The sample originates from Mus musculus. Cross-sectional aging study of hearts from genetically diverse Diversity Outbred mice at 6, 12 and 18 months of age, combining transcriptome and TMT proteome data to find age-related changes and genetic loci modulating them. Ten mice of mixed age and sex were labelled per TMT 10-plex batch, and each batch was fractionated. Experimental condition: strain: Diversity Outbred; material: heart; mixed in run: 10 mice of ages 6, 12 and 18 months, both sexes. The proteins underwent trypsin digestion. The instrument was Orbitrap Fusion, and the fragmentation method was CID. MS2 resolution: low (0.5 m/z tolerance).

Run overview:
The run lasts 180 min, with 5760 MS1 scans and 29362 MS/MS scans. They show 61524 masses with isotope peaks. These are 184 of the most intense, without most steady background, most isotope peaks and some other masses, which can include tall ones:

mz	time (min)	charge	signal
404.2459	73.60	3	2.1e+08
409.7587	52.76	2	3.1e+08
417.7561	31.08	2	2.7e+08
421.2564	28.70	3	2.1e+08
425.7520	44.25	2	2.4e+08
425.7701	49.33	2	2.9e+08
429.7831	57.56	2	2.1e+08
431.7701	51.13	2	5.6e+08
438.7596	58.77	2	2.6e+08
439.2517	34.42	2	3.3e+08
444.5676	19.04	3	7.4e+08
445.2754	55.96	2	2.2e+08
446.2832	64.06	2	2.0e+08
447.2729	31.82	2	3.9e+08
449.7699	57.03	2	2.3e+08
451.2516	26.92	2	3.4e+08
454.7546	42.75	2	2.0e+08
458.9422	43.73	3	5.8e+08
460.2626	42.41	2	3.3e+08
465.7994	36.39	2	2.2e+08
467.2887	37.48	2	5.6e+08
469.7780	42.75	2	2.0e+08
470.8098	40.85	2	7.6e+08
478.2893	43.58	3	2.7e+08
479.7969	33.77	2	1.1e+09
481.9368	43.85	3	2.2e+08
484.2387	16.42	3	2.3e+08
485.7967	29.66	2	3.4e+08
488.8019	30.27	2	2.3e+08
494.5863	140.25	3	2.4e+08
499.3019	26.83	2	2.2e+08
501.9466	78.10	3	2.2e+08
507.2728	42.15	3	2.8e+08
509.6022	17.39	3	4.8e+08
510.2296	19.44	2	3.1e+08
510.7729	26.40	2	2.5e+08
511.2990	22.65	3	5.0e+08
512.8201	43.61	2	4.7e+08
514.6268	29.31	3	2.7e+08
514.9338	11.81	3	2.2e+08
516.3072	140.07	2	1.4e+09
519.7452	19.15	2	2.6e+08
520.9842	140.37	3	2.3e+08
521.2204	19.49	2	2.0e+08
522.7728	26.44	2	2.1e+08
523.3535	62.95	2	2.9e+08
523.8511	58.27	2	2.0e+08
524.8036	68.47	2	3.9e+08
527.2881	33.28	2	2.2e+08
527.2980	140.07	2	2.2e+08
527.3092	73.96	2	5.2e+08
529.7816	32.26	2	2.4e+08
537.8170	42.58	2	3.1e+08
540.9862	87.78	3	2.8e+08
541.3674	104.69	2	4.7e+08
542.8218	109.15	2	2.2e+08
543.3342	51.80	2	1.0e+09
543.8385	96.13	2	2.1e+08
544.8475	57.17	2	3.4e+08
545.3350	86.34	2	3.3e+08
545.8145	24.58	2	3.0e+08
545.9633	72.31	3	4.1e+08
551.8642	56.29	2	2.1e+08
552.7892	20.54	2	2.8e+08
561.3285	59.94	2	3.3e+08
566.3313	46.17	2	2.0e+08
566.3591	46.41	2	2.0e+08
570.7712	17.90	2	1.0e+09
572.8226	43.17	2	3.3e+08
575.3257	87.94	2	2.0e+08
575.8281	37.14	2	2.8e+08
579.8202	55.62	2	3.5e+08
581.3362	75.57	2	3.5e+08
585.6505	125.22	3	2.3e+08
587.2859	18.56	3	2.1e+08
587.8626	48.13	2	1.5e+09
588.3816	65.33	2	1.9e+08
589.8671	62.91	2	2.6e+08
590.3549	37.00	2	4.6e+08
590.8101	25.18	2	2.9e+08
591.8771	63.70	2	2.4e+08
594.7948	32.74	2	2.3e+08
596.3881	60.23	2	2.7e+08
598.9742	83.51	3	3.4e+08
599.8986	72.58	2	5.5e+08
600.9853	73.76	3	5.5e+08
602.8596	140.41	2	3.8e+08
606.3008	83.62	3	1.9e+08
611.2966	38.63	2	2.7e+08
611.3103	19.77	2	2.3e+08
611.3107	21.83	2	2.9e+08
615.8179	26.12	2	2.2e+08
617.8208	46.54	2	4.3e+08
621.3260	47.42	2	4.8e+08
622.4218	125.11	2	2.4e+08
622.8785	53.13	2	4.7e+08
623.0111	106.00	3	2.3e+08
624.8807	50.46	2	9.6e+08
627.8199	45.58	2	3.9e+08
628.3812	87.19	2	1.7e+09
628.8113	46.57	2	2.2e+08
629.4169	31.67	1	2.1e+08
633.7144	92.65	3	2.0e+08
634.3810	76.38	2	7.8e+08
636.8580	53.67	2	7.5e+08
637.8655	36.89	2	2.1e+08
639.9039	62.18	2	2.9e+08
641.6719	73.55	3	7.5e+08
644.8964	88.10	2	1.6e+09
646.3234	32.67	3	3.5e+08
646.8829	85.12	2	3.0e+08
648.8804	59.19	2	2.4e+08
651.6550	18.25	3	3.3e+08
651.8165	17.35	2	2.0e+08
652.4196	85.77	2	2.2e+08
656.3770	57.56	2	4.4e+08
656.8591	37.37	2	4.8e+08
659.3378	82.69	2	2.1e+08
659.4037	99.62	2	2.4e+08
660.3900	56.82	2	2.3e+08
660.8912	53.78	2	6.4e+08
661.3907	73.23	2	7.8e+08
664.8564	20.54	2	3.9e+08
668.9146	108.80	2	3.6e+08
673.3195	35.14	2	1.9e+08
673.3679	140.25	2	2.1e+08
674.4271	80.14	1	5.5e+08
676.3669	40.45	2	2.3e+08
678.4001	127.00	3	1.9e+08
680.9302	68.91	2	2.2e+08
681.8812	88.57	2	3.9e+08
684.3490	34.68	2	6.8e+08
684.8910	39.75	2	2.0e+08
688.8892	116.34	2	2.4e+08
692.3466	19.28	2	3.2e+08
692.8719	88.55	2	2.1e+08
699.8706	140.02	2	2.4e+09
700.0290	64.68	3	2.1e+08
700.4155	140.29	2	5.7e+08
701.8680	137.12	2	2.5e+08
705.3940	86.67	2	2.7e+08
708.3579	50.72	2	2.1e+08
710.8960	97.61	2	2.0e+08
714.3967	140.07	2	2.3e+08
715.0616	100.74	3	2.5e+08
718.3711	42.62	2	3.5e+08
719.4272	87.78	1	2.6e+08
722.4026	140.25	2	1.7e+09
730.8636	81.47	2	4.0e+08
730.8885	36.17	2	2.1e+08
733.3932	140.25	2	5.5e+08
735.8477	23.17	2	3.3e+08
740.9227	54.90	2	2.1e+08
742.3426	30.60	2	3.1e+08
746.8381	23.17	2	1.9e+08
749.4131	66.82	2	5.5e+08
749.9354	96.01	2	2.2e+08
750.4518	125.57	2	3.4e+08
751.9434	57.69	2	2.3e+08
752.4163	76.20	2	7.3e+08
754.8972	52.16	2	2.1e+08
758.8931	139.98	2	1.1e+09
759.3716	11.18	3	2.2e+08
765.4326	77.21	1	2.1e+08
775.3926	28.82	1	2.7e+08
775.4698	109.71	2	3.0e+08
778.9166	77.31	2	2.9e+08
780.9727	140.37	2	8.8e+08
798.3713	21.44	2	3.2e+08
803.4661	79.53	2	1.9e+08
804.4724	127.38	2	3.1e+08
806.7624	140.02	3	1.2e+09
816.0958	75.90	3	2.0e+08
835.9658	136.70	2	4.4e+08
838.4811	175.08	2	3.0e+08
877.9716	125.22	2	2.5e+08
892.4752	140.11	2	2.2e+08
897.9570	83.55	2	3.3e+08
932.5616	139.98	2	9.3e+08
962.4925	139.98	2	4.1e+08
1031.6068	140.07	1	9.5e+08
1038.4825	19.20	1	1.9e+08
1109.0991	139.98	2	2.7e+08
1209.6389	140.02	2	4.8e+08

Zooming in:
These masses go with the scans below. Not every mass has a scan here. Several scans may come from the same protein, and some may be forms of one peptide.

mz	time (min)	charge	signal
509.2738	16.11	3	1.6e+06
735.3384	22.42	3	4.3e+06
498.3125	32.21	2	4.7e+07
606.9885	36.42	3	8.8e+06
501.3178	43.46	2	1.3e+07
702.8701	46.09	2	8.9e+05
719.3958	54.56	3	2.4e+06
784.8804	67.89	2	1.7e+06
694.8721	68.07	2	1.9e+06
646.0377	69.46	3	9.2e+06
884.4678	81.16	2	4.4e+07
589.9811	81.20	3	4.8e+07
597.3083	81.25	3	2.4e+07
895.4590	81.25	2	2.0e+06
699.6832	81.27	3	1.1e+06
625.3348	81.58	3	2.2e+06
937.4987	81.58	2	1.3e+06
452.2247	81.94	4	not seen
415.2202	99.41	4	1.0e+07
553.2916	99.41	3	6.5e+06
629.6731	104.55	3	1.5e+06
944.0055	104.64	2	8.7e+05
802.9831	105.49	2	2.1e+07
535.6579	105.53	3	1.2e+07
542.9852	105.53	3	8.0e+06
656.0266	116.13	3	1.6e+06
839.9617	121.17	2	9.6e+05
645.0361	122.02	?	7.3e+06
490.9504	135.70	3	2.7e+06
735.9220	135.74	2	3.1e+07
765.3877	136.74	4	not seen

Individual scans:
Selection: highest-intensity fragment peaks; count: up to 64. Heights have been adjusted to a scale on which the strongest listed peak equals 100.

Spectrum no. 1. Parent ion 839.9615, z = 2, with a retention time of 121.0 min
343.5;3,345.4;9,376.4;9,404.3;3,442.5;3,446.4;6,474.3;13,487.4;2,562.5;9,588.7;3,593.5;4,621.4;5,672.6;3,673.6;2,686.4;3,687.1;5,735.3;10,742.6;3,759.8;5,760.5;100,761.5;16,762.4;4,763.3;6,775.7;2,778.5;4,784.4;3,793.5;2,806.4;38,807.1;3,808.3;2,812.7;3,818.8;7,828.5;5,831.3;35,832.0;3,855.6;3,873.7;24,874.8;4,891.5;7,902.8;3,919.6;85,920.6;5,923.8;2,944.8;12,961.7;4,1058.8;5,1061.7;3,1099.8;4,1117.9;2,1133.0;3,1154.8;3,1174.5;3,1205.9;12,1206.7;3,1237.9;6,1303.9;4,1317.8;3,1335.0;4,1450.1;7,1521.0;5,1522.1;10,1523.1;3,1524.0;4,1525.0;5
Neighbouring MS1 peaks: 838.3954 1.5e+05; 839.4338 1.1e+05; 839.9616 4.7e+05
Sequence: [+229.1629]-DEFNALPTWK[+229.1629]
Confidence in the match: 0.99
What each peak is:
ion	m/z
b_1	345.4
y_1	376.4
a_2	446.4
b_2	474.3
y_2	562.5
a_3	593.5
b_3	621.4
b_4	735.3
y_4-18	742.6
y_4	760.5
y_4 iso1	761.5
a_5	778.5
b_5	806.4
p-18(2+)	831.3
y_5-18	855.6
y_5	873.7
y_5 iso1	874.8
b_6	919.6
b_6 iso1	920.6
y_6	944.8
y_7	1058.8
b_8-18	1099.8
b_8	1117.9
y_8	1205.9
y_8 iso1	1206.7
b_9	1303.9
y_9-17	1317.8
y_9	1335.0

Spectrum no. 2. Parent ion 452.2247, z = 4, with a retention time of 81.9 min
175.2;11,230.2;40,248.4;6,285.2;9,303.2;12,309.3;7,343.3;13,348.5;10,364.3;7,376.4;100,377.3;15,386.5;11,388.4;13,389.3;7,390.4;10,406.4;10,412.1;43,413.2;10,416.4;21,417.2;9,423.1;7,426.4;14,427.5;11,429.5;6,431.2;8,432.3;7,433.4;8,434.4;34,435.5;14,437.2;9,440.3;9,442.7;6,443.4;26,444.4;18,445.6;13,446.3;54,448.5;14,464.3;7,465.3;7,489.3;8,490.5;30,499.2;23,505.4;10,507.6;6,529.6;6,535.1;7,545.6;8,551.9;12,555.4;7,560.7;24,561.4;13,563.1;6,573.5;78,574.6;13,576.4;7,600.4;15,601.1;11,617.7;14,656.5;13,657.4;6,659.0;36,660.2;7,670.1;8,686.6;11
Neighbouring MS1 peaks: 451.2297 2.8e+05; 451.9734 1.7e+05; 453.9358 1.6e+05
Sequence: [+229.1629]-ITEIYEGTSEIQR plus a calcium ion in place of two protons (+37.947 Da), site not determined
Confidence in the match: 0.90
What each peak is:
ion	m/z
y_1	175.2
y_2-18	285.2
y_2	303.2
b_1	343.3
y_6(2+)	386.5
y_3 or a_2	416.4
b_2-18	426.4
b_3-18	555.4
y_9(2+)	560.7
b_3	573.5
b_3 iso1	574.6
y_10(2+)	617.7
b_4	686.6

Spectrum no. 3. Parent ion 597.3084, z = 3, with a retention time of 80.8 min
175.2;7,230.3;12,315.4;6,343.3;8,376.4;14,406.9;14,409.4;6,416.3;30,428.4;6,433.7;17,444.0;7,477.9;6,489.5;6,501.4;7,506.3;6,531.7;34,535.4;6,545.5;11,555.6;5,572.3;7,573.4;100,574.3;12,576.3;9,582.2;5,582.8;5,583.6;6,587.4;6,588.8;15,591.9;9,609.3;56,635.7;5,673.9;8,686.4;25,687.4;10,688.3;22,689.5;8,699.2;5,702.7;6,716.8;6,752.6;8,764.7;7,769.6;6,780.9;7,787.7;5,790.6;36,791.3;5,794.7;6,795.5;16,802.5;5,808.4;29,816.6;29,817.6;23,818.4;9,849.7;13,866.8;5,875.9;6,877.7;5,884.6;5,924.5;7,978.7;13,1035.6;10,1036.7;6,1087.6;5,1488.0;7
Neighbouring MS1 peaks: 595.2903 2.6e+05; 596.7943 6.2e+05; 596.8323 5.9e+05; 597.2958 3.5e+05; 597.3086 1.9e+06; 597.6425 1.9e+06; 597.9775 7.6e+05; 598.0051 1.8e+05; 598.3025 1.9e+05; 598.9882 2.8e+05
Against scan 2, the neutral mass is about 15.97 Da lighter. The peaks in common include that scan's b_1, b_3, b_4 and y_1. Moved by the same mass, divided by the ion's charge: scan 2's y_10(2+) to 609.3.
Sequence: [+229.1629]-ITEIYEGTSEIQR with a sodium ion in place of a proton (+21.982 Da) (unlocalised)
Confidence in the match: 0.90
What each peak is:
ion	m/z
y_1	175.2
a_1	315.4
b_1	343.3
y_7(2+)	406.9
y_3	416.3
a_3	545.5
b_3	573.4
b_3 iso1	574.3
y_10(2+)	609.3
y_11(2+)	673.9
b_4	686.4
b_4 iso1	687.4
b_10(2+)	688.3
y_7-17	795.5
b_12(2+)	808.4
b_5	849.7
y_8-17	924.5
b_6	978.7
b_7	1035.6
b_7 iso1	1036.7
y_9-17	1087.6

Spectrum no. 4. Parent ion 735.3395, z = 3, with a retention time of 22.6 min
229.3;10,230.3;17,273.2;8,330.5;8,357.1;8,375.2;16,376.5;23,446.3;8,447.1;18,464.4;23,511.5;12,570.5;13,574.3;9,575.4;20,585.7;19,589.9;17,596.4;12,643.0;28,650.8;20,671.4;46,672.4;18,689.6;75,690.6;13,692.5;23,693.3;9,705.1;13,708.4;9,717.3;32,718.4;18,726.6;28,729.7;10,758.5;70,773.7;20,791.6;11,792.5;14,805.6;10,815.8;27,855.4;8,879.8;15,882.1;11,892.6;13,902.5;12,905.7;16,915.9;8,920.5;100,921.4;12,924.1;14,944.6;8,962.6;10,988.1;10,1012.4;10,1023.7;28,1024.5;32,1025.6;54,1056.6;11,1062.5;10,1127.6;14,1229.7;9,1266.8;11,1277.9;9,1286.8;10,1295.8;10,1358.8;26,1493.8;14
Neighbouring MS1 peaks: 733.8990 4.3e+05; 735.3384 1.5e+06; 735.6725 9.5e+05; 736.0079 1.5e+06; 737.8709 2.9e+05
Sequence: [+229.1629]-SEESEEPMETDQNAK[+229.1629] with a sodium ion in place of a proton (+21.982 Da); the site is not settled
Confidence in the match: 0.90
What each peak is:
ion	m/z
y_1	376.5
b_2	446.3
y_6(2+)	464.4
b_3	575.4
y_9(2+)	643.0
y_4-18	671.4
y_4-18 iso1	672.4
y_4	689.6
y_4 iso1	690.6
p-18(3+)	729.7
b_11(2+)	758.5
b_5	791.6
y_12(2+)	815.8
b_13(2+) or y_13(2+)	879.8
b_6-18	902.5
b_6	920.5
b_6 iso1	921.4
y_14(2+)	944.6
y_7	1056.6

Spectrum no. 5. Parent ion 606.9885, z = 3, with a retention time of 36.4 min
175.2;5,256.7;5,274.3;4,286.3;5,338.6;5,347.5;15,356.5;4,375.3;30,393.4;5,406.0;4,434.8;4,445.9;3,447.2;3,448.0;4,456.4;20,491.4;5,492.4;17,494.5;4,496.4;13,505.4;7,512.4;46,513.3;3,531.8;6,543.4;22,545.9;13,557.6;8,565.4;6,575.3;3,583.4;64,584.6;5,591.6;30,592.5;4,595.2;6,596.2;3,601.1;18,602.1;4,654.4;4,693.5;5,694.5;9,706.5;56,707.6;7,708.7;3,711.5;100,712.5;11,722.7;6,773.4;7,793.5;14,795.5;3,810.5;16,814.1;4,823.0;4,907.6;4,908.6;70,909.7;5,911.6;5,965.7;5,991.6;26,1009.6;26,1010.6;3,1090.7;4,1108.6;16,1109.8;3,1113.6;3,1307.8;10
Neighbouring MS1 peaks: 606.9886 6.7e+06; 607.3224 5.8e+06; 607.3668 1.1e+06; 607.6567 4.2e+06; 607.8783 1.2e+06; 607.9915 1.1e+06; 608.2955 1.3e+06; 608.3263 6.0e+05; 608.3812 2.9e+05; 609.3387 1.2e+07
Sequence: [+229.1629]-YVVDSDTVQAHTVR
Confidence in the match: 0.99
What each peak is:
ion	m/z
y_1	175.2
y_2	274.3
y_6(2+)	356.5
y_3	375.3
b_1	393.4
y_7(2+)	406.0
y_8(2+)	456.4
b_2	492.4
b_7-18(2+)	496.4
y_4	512.4
y_4 iso1	513.3
b_8-18(2+)	545.9
y_10(2+)	557.6
y_5-18	565.4
y_5	583.4
y_5 iso1	584.6
b_3	591.6
b_3 iso1	592.5
p-18(3+)	601.1
b_10(2+)	654.4
y_6-18	693.5
y_6-17	694.5
b_4	706.5
b_4 iso1	707.6
y_6	711.5
y_6 iso1	712.5
b_12(2+)	773.4
b_5	793.5
y_7	810.5
b_13-18(2+)	814.1
b_13(2+)	823.0
b_6	908.6
b_6 iso1	909.7
y_8	911.6
b_7-18	991.6
b_7	1009.6
b_7 iso1	1010.6
b_8-18	1090.7
b_8	1108.6
b_8 iso1	1109.8
y_10	1113.6
b_10	1307.8

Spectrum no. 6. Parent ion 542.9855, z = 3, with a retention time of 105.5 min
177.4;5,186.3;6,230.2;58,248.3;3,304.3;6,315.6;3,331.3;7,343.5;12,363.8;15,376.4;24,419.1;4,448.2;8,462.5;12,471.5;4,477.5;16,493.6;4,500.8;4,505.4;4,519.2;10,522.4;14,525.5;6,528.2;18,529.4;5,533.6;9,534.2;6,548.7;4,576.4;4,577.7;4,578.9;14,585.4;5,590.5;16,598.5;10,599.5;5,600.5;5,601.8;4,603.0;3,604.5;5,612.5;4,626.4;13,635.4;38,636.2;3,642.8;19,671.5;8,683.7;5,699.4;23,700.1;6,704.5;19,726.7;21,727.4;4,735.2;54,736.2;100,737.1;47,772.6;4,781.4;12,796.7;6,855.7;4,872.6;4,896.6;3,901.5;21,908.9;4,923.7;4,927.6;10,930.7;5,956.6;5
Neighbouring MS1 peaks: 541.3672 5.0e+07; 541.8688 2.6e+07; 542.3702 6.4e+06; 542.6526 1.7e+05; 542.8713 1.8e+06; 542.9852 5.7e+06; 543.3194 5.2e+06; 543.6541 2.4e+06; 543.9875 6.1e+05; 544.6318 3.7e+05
Sequence: [+229.1629]-LQSLTENLTK[+229.1629] with a sodium ion in place of a proton (+21.982 Da) (unlocalised)
Confidence in the match: 0.90
What each peak is:
ion	m/z
b_1	343.5
y_1	376.4
b_6(2+)	462.5
b_2	471.5
y_2	477.5
b_7(2+)	519.2
y_8(2+)	578.9
y_3	590.5
b_9(2+)	626.4
y_9(2+)	642.8
b_4	671.5
y_4	704.5
b_5	772.6
y_5	855.7
b_6	923.7
y_6	956.6

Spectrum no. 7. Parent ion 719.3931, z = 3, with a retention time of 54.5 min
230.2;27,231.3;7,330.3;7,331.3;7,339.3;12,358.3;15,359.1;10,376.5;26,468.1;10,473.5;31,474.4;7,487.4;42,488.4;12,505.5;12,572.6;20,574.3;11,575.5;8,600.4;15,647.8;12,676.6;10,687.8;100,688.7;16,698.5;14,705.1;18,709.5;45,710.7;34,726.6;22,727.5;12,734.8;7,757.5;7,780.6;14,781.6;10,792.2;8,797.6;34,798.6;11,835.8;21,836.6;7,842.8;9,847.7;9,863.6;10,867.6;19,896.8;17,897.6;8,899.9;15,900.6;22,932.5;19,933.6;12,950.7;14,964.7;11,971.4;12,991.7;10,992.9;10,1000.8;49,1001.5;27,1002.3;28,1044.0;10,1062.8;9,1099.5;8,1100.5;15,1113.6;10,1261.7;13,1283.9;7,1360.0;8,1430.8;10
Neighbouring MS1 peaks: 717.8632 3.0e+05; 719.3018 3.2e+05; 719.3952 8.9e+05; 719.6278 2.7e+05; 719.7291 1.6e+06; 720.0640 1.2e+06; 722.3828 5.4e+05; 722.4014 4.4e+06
Sequence: [+229.1629]-QESTSTSYFVAPRPK[+229.1629]
Confidence in the match: 0.99
What each peak is:
ion	m/z
a_1	330.3
b_1	358.3
y_1	376.5
y_2	473.5
y_2 iso1	474.4
b_2	487.4
b_2 iso1	488.4
b_3	574.3
y_9(2+)	647.8
y_4-17	709.5
y_4	726.6
y_4 iso1	727.5
y_5-17	780.6
y_12(2+)	792.2
y_5	797.6
y_5 iso1	798.6
y_13(2+)	835.8
b_13(2+)	842.8
b_6	863.6
y_6	896.8
y_6 iso1	897.6
b_7	950.7
b_8	1113.6
b_11	1430.8

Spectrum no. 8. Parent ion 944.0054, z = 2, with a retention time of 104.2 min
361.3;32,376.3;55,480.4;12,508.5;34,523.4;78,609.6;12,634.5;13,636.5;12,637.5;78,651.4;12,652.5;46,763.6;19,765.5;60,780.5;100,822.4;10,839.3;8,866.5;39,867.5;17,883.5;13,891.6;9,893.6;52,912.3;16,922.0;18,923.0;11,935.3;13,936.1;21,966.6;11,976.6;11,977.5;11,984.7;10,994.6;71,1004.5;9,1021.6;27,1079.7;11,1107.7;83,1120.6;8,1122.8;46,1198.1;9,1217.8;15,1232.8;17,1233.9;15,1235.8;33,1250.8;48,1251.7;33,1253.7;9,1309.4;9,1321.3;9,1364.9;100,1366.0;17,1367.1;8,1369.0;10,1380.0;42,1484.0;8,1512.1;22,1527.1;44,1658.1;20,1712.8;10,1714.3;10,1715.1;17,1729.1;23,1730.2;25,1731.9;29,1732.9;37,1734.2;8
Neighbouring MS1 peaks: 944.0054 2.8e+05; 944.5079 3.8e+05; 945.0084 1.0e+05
Sequence: [+229.1629]-MFEQTQIQEFK[+229.1629]
Confidence in the match: 0.99
What each peak is:
ion	m/z
b_1	361.3
y_1	376.3
a_2	480.4
b_2	508.5
y_2	523.4
a_3	609.6
y_3-18	634.5
b_3	637.5
y_3	652.5
y_4-17	763.6
b_4	765.5
y_4	780.5
b_5	866.5
b_5 iso1	867.5
y_5	893.6
p-18(2+)	935.3
a_6	966.6
b_6-18	976.6
b_6-17	977.5
b_6	994.6
y_6	1021.6
a_7	1079.7
b_7	1107.7
y_7	1122.8
b_8-18	1217.8
y_8-18	1232.8
y_8-18 iso1	1233.9
b_8	1235.8
y_8	1250.8
y_8 iso1	1251.7
b_9	1364.9
b_9 iso1	1366.0
y_9	1380.0
y_10	1527.1

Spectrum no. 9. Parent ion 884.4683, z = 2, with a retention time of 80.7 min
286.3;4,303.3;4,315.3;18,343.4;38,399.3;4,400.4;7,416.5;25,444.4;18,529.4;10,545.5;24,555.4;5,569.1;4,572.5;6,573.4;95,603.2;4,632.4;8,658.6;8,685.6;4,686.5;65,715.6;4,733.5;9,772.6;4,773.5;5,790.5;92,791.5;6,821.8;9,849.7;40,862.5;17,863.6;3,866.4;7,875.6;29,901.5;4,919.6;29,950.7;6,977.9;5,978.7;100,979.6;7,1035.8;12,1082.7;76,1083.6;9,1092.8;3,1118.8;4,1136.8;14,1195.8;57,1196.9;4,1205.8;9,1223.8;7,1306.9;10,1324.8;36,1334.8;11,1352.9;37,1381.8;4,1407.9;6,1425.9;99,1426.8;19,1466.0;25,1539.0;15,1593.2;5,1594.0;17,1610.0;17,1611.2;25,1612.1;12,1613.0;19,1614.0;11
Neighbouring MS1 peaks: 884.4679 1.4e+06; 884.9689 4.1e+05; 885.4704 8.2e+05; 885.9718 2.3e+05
Against scan 3, the neutral mass is about 21.98 Da lighter. The peaks in common include scan 3's b_1, b_3, b_4, b_5, b_6 and b_7.
Sequence: [+229.1629]-ITEIYEGTSEIQR
Confidence in the match: 0.99
What each peak is:
ion	m/z
y_2-17	286.3
y_2	303.3
a_1	315.3
b_1	343.4
y_3-17	399.3
y_3 or a_2	416.5
b_2	444.4
y_4 or a_3	545.5
b_3-18	555.4
b_3	573.4
y_5	632.4
a_4	658.6
b_4	686.5
y_6-18	715.6
y_6	733.5
y_7-18	772.6
y_7-17	773.5
y_7	790.5
y_7 iso1	791.5
b_5	849.7
p-18(2+)	875.6
y_8-18	901.5
y_8	919.6
a_6	950.7
b_6	978.7
b_6 iso1	979.6
b_7	1035.8
y_9	1082.7
y_9 iso1	1083.6
b_8-18	1118.8
b_8	1136.8
y_10	1195.8
y_10 iso1	1196.9
b_9-18	1205.8
b_9	1223.8
y_11	1324.8
b_10-18	1334.8
b_10	1352.9
y_12-18	1407.9
y_12	1425.9
y_12 iso1	1426.8
b_11	1466.0
b_12	1594.0

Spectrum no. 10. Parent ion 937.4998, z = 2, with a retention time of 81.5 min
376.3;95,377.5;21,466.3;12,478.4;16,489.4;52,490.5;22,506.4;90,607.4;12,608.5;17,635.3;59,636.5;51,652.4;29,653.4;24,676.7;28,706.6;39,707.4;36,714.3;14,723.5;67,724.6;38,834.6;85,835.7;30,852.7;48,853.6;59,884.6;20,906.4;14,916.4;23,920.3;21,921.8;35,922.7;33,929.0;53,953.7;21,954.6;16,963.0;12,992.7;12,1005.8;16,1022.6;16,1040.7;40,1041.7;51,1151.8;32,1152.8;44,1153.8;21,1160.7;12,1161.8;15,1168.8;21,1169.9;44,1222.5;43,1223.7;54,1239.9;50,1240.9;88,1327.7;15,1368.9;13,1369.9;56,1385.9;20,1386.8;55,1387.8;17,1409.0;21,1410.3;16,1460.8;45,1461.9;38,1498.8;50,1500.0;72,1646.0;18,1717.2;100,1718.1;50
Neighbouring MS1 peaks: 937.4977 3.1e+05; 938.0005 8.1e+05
Sequence: [+229.1629]-FEEAQSTEAYLK[+229.1629]
Confidence in the match: 0.99
What each peak is:
ion	m/z
y_1	376.3
a_2	478.4
y_2	489.4
y_2 iso1	490.5
b_2	506.4
a_3	607.4
b_3	635.3
y_3	652.4
b_4	706.6
y_4	723.5
y_4 iso1	724.6
b_5	834.6
b_5 iso1	835.7
y_5	852.7
y_6	953.7
y_6 iso1	954.6
b_7	1022.6
y_7	1040.7
b_8	1151.8
y_8	1168.8
y_9	1239.9
y_10	1368.9
b_11	1498.8

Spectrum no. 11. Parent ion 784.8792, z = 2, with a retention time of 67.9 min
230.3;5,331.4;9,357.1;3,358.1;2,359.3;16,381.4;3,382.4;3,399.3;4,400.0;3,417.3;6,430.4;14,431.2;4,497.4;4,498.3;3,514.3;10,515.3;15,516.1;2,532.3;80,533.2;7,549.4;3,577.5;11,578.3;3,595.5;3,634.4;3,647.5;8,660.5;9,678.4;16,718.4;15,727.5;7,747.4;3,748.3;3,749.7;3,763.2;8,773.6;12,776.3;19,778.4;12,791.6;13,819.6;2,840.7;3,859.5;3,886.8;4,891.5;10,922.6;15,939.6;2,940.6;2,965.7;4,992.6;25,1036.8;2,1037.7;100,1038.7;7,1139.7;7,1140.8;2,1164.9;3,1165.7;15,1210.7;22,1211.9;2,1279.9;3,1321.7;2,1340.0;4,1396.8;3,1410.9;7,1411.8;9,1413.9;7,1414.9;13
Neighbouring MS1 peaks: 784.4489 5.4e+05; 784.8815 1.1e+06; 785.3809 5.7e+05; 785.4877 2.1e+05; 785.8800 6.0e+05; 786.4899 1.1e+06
Sequence: [+229.1629]-EAFTIMDQNRD
Confidence in the match: 0.99
What each peak is:
ion	m/z
a_1	331.4
b_1	359.3
b_2	430.4
b_2 iso1	431.2
y_4-18	514.3
y_4-17	515.3
y_4	532.3
y_4 iso1	533.2
a_3	549.4
b_3	577.5
b_3 iso1	578.3
y_5	647.5
b_4-18	660.5
b_4	678.4
b_10(2+)	718.4
b_5-18	773.6
p-18(2+)	776.3
y_6	778.4
b_5	791.6
y_7	891.5
b_6	922.6
y_8	992.6
b_7	1037.7
b_7 iso1	1038.7
y_9	1139.7
y_9 iso1	1140.8
b_8	1165.7
y_10	1210.7

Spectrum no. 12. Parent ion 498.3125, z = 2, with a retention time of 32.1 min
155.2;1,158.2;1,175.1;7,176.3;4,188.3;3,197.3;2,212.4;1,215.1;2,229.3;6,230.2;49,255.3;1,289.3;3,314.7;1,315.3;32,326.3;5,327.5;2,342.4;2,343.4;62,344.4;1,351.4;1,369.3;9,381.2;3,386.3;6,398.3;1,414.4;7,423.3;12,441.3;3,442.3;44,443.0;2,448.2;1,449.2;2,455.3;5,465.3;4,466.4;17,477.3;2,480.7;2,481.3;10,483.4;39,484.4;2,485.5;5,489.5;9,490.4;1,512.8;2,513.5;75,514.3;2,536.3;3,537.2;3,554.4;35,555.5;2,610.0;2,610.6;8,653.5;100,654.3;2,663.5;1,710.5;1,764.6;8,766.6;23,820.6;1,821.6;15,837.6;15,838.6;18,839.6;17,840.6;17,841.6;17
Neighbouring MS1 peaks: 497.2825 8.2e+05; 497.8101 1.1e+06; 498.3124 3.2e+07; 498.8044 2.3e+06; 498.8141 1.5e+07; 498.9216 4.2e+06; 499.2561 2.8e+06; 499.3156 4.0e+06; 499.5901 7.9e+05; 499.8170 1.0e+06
Sequence: [+229.1629]-IVAPPGGR
Confidence in the match: 0.99
What each peak is:
ion	m/z
y_1	175.1
y_2-17	215.1
y_3	289.3
a_1	315.3
b_1	343.4
y_4-17	369.3
y_4	386.3
a_2	414.4
b_2	442.3
y_5-18	465.3
y_5-17	466.4
y_5	483.4
y_5 iso1	484.4
a_3	485.5
p-18(2+)	489.5
b_3	513.5
b_3 iso1	514.3
y_6	554.4
y_6 iso1	555.5
b_4	610.6
y_7	653.5
y_7 iso1	654.3
b_6	764.6
b_7	821.6

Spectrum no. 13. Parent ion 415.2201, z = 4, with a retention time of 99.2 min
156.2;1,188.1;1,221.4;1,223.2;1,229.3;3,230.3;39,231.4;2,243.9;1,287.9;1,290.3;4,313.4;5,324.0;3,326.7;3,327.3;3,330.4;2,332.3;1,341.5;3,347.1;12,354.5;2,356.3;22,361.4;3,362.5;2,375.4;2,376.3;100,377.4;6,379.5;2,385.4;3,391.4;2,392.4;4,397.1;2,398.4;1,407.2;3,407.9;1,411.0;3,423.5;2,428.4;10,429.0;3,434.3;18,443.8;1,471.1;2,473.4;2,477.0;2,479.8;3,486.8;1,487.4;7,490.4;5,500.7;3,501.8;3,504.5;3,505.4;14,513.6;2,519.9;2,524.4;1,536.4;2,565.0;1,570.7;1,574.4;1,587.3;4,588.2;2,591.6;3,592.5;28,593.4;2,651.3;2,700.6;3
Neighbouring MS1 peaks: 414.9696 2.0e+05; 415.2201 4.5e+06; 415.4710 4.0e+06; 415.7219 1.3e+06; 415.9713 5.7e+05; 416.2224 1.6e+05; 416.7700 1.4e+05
Sequence: [+229.1629]-M[+15.9949]QSQFTDAQK[+229.1629]
Confidence in the match: 0.95
What each peak is:
ion	m/z
y_1	376.3
b_5(2+)	434.3
y_2	504.5
b_2	505.4
b_3	592.5
b_3 iso1	593.4

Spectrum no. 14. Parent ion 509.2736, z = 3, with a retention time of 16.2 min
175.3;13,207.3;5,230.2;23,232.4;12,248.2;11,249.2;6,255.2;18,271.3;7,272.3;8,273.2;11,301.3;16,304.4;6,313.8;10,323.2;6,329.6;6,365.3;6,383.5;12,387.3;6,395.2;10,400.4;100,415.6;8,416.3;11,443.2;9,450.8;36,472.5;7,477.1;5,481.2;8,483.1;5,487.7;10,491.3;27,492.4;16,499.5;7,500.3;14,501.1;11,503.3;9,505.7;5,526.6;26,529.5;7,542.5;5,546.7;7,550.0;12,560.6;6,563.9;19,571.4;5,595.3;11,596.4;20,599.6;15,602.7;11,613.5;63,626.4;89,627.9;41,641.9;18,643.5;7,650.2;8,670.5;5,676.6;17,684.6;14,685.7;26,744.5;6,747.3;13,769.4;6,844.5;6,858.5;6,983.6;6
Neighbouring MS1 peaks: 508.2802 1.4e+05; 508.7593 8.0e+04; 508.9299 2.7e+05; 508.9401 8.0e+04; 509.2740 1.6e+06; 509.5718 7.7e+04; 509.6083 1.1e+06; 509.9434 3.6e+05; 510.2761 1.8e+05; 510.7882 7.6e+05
Sequence: [+229.1629]-APQSMRPEAGPR
Confidence in the match: 0.99
What each peak is:
ion	m/z
y_1	175.3
y_2	272.3
b_1	301.3
y_6(2+)	313.8
y_4	400.4
b_6(2+)	450.8
b_7(2+)	499.5
b_3	526.6
y_5	529.5
b_8(2+)	563.9
b_9(2+)	599.6
y_11(2+) or b_4	613.5
y_6	626.4
b_10(2+)	627.9
b_11(2+)	676.6
b_5	744.5

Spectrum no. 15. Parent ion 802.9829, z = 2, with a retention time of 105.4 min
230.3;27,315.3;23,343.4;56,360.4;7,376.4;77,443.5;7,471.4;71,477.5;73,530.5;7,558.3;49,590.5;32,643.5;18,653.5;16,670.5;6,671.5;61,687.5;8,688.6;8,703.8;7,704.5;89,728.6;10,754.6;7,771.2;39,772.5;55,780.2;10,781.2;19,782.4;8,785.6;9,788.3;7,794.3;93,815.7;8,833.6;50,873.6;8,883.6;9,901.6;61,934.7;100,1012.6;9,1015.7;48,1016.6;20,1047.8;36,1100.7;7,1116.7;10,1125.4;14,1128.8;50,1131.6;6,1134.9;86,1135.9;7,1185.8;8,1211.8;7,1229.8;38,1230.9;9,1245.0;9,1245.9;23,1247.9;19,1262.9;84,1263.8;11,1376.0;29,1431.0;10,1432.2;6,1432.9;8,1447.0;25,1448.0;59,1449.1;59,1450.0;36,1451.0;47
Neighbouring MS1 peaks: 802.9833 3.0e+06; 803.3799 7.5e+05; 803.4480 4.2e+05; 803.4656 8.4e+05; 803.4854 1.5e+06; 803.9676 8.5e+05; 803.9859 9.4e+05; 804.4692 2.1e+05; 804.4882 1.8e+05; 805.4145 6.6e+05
Compared with scan 6, the neutral mass is about 21.98 Da lighter. The peaks in common include that scan's b_1, b_2, b_4, b_5, y_1, y_2, y_3 and y_4. Shifted by that mass: scan 6's b_6 to 901.6, y_5 to 833.6, y_6 to 934.7.
Sequence: [+229.1629]-LQSLTENLTK[+229.1629]
Confidence in the match: 0.99
What each peak is:
ion	m/z
a_1	315.3
b_1	343.4
y_1	376.4
a_2	443.5
b_2	471.4
y_2	477.5
a_3	530.5
b_3	558.3
y_3	590.5
a_4	643.5
b_4-18	653.5
b_4	671.5
y_4-17	687.5
y_4	704.5
b_5-18	754.6
b_5	772.5
p-18(2+)	794.3
y_5-18	815.7
y_5	833.6
a_6	873.6
b_6-18	883.6
b_6	901.6
y_6	934.7
b_7	1015.7
b_7 iso1	1016.6
y_7	1047.8
a_8	1100.7
y_8-18	1116.7
b_8	1128.8
y_8	1134.9
y_8 iso1	1135.9
b_9-18	1211.8
b_9	1229.8
b_9 iso1	1230.9
y_9	1262.9
y_9 iso1	1263.8

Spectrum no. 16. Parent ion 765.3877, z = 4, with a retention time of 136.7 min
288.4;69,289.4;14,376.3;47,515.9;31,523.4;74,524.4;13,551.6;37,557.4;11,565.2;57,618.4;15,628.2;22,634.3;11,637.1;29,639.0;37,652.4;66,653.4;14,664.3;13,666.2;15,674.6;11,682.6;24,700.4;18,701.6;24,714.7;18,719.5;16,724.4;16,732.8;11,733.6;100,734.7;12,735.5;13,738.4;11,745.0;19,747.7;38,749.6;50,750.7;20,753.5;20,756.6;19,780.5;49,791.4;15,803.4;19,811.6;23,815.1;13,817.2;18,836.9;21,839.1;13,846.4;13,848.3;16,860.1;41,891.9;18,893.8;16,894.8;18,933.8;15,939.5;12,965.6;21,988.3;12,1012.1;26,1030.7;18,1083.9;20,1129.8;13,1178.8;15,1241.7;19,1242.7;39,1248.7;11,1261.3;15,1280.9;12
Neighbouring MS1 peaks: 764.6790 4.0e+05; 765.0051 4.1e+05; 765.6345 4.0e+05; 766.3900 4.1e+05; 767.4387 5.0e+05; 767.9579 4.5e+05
Compared with scan 8, this peptide measures about 1171.53 Da heavier. Shared peaks include scan 8's y_1, y_2, y_3 and y_4.
Sequence: [+229.1629]-RIEGGSSNVFSM[+15.9949]FEQTQIQEFK[+229.1629] and a sodium ion in place of a proton (+21.982 Da), position not fixed by the fragments
Confidence in the match: 0.90
What each peak is:
ion	m/z
y_1	376.3
b_8(2+)	515.9
y_2	523.4
y_2 iso1	524.4
b_9(2+)	565.2
b_10(2+)	639.0
y_3	652.4
y_3 iso1	653.4
b_11(2+)	682.6
y_9(2+)	701.6
y_4	780.5
b_6-18	811.6
y_11(2+)	848.3
y_12(2+)	891.9
y_13(2+)	965.6
b_8	1030.7
b_17(2+)	1083.9
b_9	1129.8
a_10	1248.7
y_20(2+)	1280.9

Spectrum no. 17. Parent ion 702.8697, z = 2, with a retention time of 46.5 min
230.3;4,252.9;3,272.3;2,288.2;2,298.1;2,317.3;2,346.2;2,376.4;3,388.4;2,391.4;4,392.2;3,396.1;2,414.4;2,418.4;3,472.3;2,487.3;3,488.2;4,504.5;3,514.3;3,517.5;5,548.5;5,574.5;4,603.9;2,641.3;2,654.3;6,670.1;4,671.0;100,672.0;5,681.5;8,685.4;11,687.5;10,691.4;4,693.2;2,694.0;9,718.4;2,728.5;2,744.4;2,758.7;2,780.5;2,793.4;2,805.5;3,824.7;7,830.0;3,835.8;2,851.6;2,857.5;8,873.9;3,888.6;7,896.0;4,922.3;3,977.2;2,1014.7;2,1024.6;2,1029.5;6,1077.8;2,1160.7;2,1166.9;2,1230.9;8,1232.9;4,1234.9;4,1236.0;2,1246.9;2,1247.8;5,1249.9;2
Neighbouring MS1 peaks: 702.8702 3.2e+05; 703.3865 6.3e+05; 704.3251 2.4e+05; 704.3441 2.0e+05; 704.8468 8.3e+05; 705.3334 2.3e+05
Sequence: [+229.1629]-SAEGIGLPM[+15.9949]ER
Confidence in the match: 0.90
What each peak is:
ion	m/z
b_2	388.4
b_3	517.5
y_4	548.5
b_4	574.5
b_5	687.5
p-18(2+)	694.0
y_6	718.4
b_7	857.5
y_8	888.6
b_10	1230.9

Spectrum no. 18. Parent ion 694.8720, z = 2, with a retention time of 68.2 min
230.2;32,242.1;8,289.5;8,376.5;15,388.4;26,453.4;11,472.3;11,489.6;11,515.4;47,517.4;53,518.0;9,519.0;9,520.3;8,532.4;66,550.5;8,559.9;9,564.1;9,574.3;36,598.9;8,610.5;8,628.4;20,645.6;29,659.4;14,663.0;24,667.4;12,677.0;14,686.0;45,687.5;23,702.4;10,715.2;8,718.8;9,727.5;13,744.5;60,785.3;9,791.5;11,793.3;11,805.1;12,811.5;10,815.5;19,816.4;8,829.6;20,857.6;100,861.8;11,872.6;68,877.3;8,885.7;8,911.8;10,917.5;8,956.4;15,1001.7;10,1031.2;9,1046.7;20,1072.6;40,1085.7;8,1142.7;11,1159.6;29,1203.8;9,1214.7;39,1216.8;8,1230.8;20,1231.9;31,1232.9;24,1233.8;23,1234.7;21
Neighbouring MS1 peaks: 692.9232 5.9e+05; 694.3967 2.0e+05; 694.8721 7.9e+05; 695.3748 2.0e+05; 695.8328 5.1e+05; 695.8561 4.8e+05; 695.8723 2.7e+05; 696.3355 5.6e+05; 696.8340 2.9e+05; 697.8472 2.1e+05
Relative to scan 17, this peptide measures about 16.00 Da lighter. Recurring here: that scan's b_2, b_3, b_4, b_5 and b_7. Shifted by that mass: that scan's b_10 to 1214.7, y_4 to 532.4, y_6 to 702.4, y_8 to 872.6.
Sequence: [+229.1629]-SAEGIGLPMER
Confidence in the match: 0.99
What each peak is:
ion	m/z
b_2	388.4
b_3	517.4
y_4	532.4
b_4	574.3
y_5-17	628.4
p-18(2+)	686.0
b_5	687.5
y_6	702.4
b_6	744.5
y_7	815.5
y_7 iso1	816.4
a_7	829.6
b_7	857.6
y_8	872.6
y_9	1001.7
y_10	1072.6
b_9	1085.7
b_10	1214.7

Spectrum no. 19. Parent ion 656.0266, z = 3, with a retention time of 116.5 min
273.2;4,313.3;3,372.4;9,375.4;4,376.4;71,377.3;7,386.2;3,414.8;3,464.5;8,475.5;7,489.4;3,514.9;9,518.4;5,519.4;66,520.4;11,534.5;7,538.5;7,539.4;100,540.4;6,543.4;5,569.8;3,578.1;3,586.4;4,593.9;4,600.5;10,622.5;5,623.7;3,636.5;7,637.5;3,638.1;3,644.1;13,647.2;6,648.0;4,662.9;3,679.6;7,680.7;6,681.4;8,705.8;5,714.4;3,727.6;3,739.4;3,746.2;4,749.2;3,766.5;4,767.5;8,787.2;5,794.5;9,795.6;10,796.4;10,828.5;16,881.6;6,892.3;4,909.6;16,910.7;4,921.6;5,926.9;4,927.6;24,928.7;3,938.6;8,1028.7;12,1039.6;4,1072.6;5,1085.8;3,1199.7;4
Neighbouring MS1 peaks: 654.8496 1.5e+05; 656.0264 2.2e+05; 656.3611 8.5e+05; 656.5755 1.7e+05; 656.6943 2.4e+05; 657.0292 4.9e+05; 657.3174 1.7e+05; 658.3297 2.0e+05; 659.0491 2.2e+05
Sequence: [+229.1629]-AAFPPDVTGNLDYK[+229.1629]
Confidence in the match: 0.99
What each peak is:
ion	m/z
b_2	372.4
y_1	376.4
y_1 iso1	377.3
b_7(2+)	464.5
b_8(2+)	514.9
b_3	519.4
y_2	539.4
y_2 iso1	540.4
b_9(2+)	543.4
b_10(2+)	600.5
y_3-18	636.5
b_12(2+)	714.4
y_4	767.5
b_6	828.5
y_5	881.6
b_7-18	909.6
b_7-18 iso1	910.7
y_6-17	921.6
b_7	927.6
b_7 iso1	928.7
y_6	938.6
b_8	1028.7
y_7	1039.6
b_9	1085.8
b_10	1199.7

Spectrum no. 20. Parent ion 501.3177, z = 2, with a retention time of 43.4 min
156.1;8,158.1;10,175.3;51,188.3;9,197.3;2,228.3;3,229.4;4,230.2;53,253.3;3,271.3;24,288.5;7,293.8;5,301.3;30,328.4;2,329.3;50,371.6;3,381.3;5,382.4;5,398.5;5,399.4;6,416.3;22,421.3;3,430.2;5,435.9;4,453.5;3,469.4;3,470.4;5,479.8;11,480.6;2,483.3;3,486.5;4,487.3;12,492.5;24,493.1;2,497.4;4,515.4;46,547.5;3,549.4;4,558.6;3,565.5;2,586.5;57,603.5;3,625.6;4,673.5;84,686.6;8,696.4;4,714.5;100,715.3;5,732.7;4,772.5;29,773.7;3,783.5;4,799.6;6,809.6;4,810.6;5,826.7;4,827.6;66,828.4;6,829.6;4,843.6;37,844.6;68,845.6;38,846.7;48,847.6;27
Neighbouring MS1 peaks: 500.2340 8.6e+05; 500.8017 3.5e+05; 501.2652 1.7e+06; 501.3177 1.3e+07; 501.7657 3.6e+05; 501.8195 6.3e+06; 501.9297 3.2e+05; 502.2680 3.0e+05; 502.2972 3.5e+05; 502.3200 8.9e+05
Sequence: [+229.1629]-VSVAQLR
Confidence in the match: 0.99
What each peak is:
ion	m/z
y_1-17	158.1
y_1	175.3
y_2-17	271.3
a_1	301.3
b_1	329.3
y_3 or b_2	416.3
y_4-17	470.4
y_4	487.3
p-18(2+)	492.5
b_3-18	497.4
b_3	515.4
y_5	586.5
y_6	673.5
b_5-18	696.4
b_5	714.5
b_5 iso1	715.3
b_6-18	809.6
b_6-17	810.6
b_6	827.6
b_6 iso1	828.4

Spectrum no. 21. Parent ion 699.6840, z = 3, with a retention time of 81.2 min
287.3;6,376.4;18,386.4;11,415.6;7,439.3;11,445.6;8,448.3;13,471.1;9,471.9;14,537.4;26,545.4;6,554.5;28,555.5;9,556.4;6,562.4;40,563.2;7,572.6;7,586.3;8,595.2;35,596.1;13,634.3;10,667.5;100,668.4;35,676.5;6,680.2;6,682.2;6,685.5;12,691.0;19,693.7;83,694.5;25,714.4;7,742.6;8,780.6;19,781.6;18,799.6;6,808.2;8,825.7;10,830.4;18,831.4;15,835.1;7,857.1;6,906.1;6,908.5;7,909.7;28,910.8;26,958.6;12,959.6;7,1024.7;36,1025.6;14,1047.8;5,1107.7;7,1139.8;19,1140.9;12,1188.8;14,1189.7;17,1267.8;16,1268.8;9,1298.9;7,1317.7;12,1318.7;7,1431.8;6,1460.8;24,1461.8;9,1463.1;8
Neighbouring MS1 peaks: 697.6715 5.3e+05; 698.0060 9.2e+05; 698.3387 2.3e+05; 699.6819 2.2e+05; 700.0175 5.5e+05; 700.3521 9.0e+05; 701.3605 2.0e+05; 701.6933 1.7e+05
Sequence: [+229.1629]-GVPALIEN[+0.9840]DQHMNC[+57.0215]IR
Confidence in the match: 0.98
What each peak is:
ion	m/z
b_1	287.3
b_2	386.4
y_3	448.3
y_8(2+)	537.4
y_4-17	545.4
b_4	554.5
b_4 iso1	555.5
y_4	562.4
y_4 iso1	563.2
y_9(2+)	595.2
b_10(2+)	634.3
b_5	667.5
b_5 iso1	668.4
y_5-17	676.5
y_5	693.7
y_5 iso1	694.5
b_6	780.6
y_13(2+)	808.2
b_13(2+)	825.7
y_6	830.4
b_7	909.7
y_7	958.6
y_7 iso1	959.6
b_8	1024.7
b_8 iso1	1025.6
b_9	1139.8
b_9 iso1	1140.9
y_9	1188.8
b_10	1267.8
b_10 iso1	1268.8
y_10	1317.7
y_10 iso1	1318.7

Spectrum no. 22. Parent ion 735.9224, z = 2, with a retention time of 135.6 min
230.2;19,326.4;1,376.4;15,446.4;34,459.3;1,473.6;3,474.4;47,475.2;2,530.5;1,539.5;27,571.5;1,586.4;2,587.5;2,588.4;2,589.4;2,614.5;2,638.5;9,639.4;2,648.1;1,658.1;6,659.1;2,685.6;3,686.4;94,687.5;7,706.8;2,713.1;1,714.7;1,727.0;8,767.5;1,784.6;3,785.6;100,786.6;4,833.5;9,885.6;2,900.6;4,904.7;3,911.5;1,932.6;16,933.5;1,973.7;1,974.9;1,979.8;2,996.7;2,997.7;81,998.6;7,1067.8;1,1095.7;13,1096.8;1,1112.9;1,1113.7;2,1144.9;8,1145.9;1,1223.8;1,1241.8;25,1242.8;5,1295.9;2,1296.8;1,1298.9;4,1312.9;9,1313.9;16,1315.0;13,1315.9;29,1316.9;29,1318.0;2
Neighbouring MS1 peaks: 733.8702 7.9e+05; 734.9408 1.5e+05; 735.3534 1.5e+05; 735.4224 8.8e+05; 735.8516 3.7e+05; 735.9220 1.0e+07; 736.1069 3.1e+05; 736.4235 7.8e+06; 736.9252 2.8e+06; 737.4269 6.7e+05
Sequence: [+229.1629]-PFPDFVYK[+229.1629]
Confidence in the match: 0.99
What each peak is:
ion	m/z
y_1	376.4
a_2	446.4
b_2	474.4
b_2 iso1	475.2
y_2	539.5
y_3	638.5
y_3 iso1	639.4
b_4	686.4
b_4 iso1	687.5
p-18(2+)	727.0
y_4	785.6
y_4 iso1	786.6
b_5	833.5
y_5	900.6
a_6	904.7
b_6	932.6
b_6 iso1	933.5
y_6	997.7
y_6 iso1	998.6
b_7	1095.7
b_7 iso1	1096.8
y_7	1144.9
y_7 iso1	1145.9

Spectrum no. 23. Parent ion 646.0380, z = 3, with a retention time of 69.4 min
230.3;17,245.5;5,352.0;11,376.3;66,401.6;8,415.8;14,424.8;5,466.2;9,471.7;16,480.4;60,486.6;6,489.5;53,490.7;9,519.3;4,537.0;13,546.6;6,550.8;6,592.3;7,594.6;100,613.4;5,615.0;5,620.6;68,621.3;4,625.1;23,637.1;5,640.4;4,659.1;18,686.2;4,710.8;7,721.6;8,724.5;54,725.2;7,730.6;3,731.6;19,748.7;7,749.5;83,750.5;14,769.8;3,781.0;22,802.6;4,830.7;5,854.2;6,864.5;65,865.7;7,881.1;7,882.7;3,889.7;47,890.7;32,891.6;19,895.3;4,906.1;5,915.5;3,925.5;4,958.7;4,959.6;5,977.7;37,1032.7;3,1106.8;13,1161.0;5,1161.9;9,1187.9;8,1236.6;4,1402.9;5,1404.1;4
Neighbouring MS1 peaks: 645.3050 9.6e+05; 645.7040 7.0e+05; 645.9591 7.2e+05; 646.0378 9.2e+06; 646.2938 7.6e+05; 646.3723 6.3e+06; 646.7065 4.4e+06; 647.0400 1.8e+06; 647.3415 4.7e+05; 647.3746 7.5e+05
Sequence: [+229.1629]-K[+229.1629]NEEIDEMIK[+229.1629]
Confidence in the match: 0.99
What each peak is:
ion	m/z
y_2(2+)	245.5
y_1	376.3
b_3(2+)	415.8
b_4(2+)	480.4
y_2	489.5
y_2 iso1	490.7
b_5(2+)	537.0
b_6(2+)	594.6
y_3	620.6
p-18(3+)	640.4
b_7(2+)	659.1
b_8(2+)	724.5
y_4-18	731.6
y_4	749.5
y_4 iso1	750.5
b_9(2+)	781.0
a_3	802.6
b_3	830.7
y_5	864.5
y_5 iso1	865.7
y_6	977.7
y_7	1106.8
b_6	1187.9

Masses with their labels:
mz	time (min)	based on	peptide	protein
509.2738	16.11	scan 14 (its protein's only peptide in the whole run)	[+229.1629]-APQSMRPEAGPR	Vwa1 (rests on one peptide)
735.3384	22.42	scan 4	[+229.1629]-SEESEEPMETDQNAK[+229.1629], carrying a sodium ion in place of a proton (+21.982 Da) at an undetermined site	Hspa4
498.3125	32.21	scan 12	[+229.1629]-IVAPPGGR	Dpysl2 (or a close relative)
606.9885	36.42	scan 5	[+229.1629]-YVVDSDTVQAHTVR	Synpo2
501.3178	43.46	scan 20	[+229.1629]-VSVAQLR	Svil
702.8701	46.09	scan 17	[+229.1629]-SAEGIGLPM[+15.9949]ER	Svil
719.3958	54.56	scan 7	[+229.1629]-QESTSTSYFVAPRPK[+229.1629]	Synpo2
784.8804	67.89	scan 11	[+229.1629]-EAFTIMDQNRD	Myl2 (or a close relative)
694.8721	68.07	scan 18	[+229.1629]-SAEGIGLPMER	Svil
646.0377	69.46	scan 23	[+229.1629]-K[+229.1629]NEEIDEMIK[+229.1629]	Myl2
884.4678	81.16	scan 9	[+229.1629]-ITEIYEGTSEIQR	Acads
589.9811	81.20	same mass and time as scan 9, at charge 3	[+229.1629]-ITEIYEGTSEIQR	Acads
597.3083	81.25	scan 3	[+229.1629]-ITEIYEGTSEIQR, carrying a sodium ion in place of a proton (+21.982 Da) at an undetermined site	Acads
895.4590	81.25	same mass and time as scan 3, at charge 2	[+229.1629]-ITEIYEGTSEIQR plus a sodium ion in place of a proton (+21.982 Da), site not determined	Acads
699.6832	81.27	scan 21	[+229.1629]-GVPALIEN[+0.9840]DQHMNC[+57.0215]IR	Agl
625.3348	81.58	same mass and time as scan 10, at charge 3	[+229.1629]-FEEAQSTEAYLK[+229.1629]	Dsp
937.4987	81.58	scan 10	[+229.1629]-FEEAQSTEAYLK[+229.1629]	Dsp
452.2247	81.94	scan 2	[+229.1629]-ITEIYEGTSEIQR plus a calcium ion in place of two protons (+37.947 Da), site not determined	Acads
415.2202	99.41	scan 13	[+229.1629]-M[+15.9949]QSQFTDAQK[+229.1629]	Dsp
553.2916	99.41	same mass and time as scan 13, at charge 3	[+229.1629]-M[+15.9949]QSQFTDAQK[+229.1629]	Dsp
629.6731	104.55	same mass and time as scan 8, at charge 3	[+229.1629]-MFEQTQIQEFK[+229.1629]	Myl2
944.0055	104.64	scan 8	[+229.1629]-MFEQTQIQEFK[+229.1629]	Myl2
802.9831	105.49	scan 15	[+229.1629]-LQSLTENLTK[+229.1629]	Dsp
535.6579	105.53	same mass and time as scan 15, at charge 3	[+229.1629]-LQSLTENLTK[+229.1629]	Dsp
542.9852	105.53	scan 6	[+229.1629]-LQSLTENLTK[+229.1629], carrying a sodium ion in place of a proton (+21.982 Da) at an undetermined site	Dsp
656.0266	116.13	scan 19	[+229.1629]-AAFPPDVTGNLDYK[+229.1629]	Myl2
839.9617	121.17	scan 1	[+229.1629]-DEFNALPTWK[+229.1629]	Svil
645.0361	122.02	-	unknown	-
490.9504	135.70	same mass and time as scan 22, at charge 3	[+229.1629]-PFPDFVYK[+229.1629]	Dpysl2
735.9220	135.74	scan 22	[+229.1629]-PFPDFVYK[+229.1629]	Dpysl2
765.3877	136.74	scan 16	[+229.1629]-RIEGGSSNVFSM[+15.9949]FEQTQIQEFK[+229.1629] plus a sodium ion in place of a proton (+21.982 Da), site not determined	Myl2

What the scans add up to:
- Scans 1, 17, 18 and 20: 3 peptides of Supervillin (Svil, Q8K4L3). These scans cover residues 553-559, 581-591 and 2150-2159 of its 2170 residues.
- Scans 5 and 7: 2 peptides of Synaptopodin-2 (Synpo2, Q91YE8). These scans cover residues 879-892 and 1053-1067 of its 1087 residues.
- Scans 6, 10, 13 and 15: 3 peptides of Desmoplakin (Dsp, E9Q557). These scans cover residues 394-405, 620-629 and 1718-1727 of its 2883 residues.
- Scans 8, 11, 16, 19 and 23: 5 peptides of Myosin regulatory light chain 2, ventricular/cardiac muscle isoform (Myl2, P51667). These scans cover residues 9-41, 62-71 and 140-153 of its 166 residues. 1 of the peptides could also come from a close relative.
- Scans 12 and 22: 2 peptides of Dihydropyrimidinase-related protein 2 (Dpysl2, O08553). These scans cover residues 473-480 and 558-565 of its 572 residues. 1 of the peptides could also come from a close relative.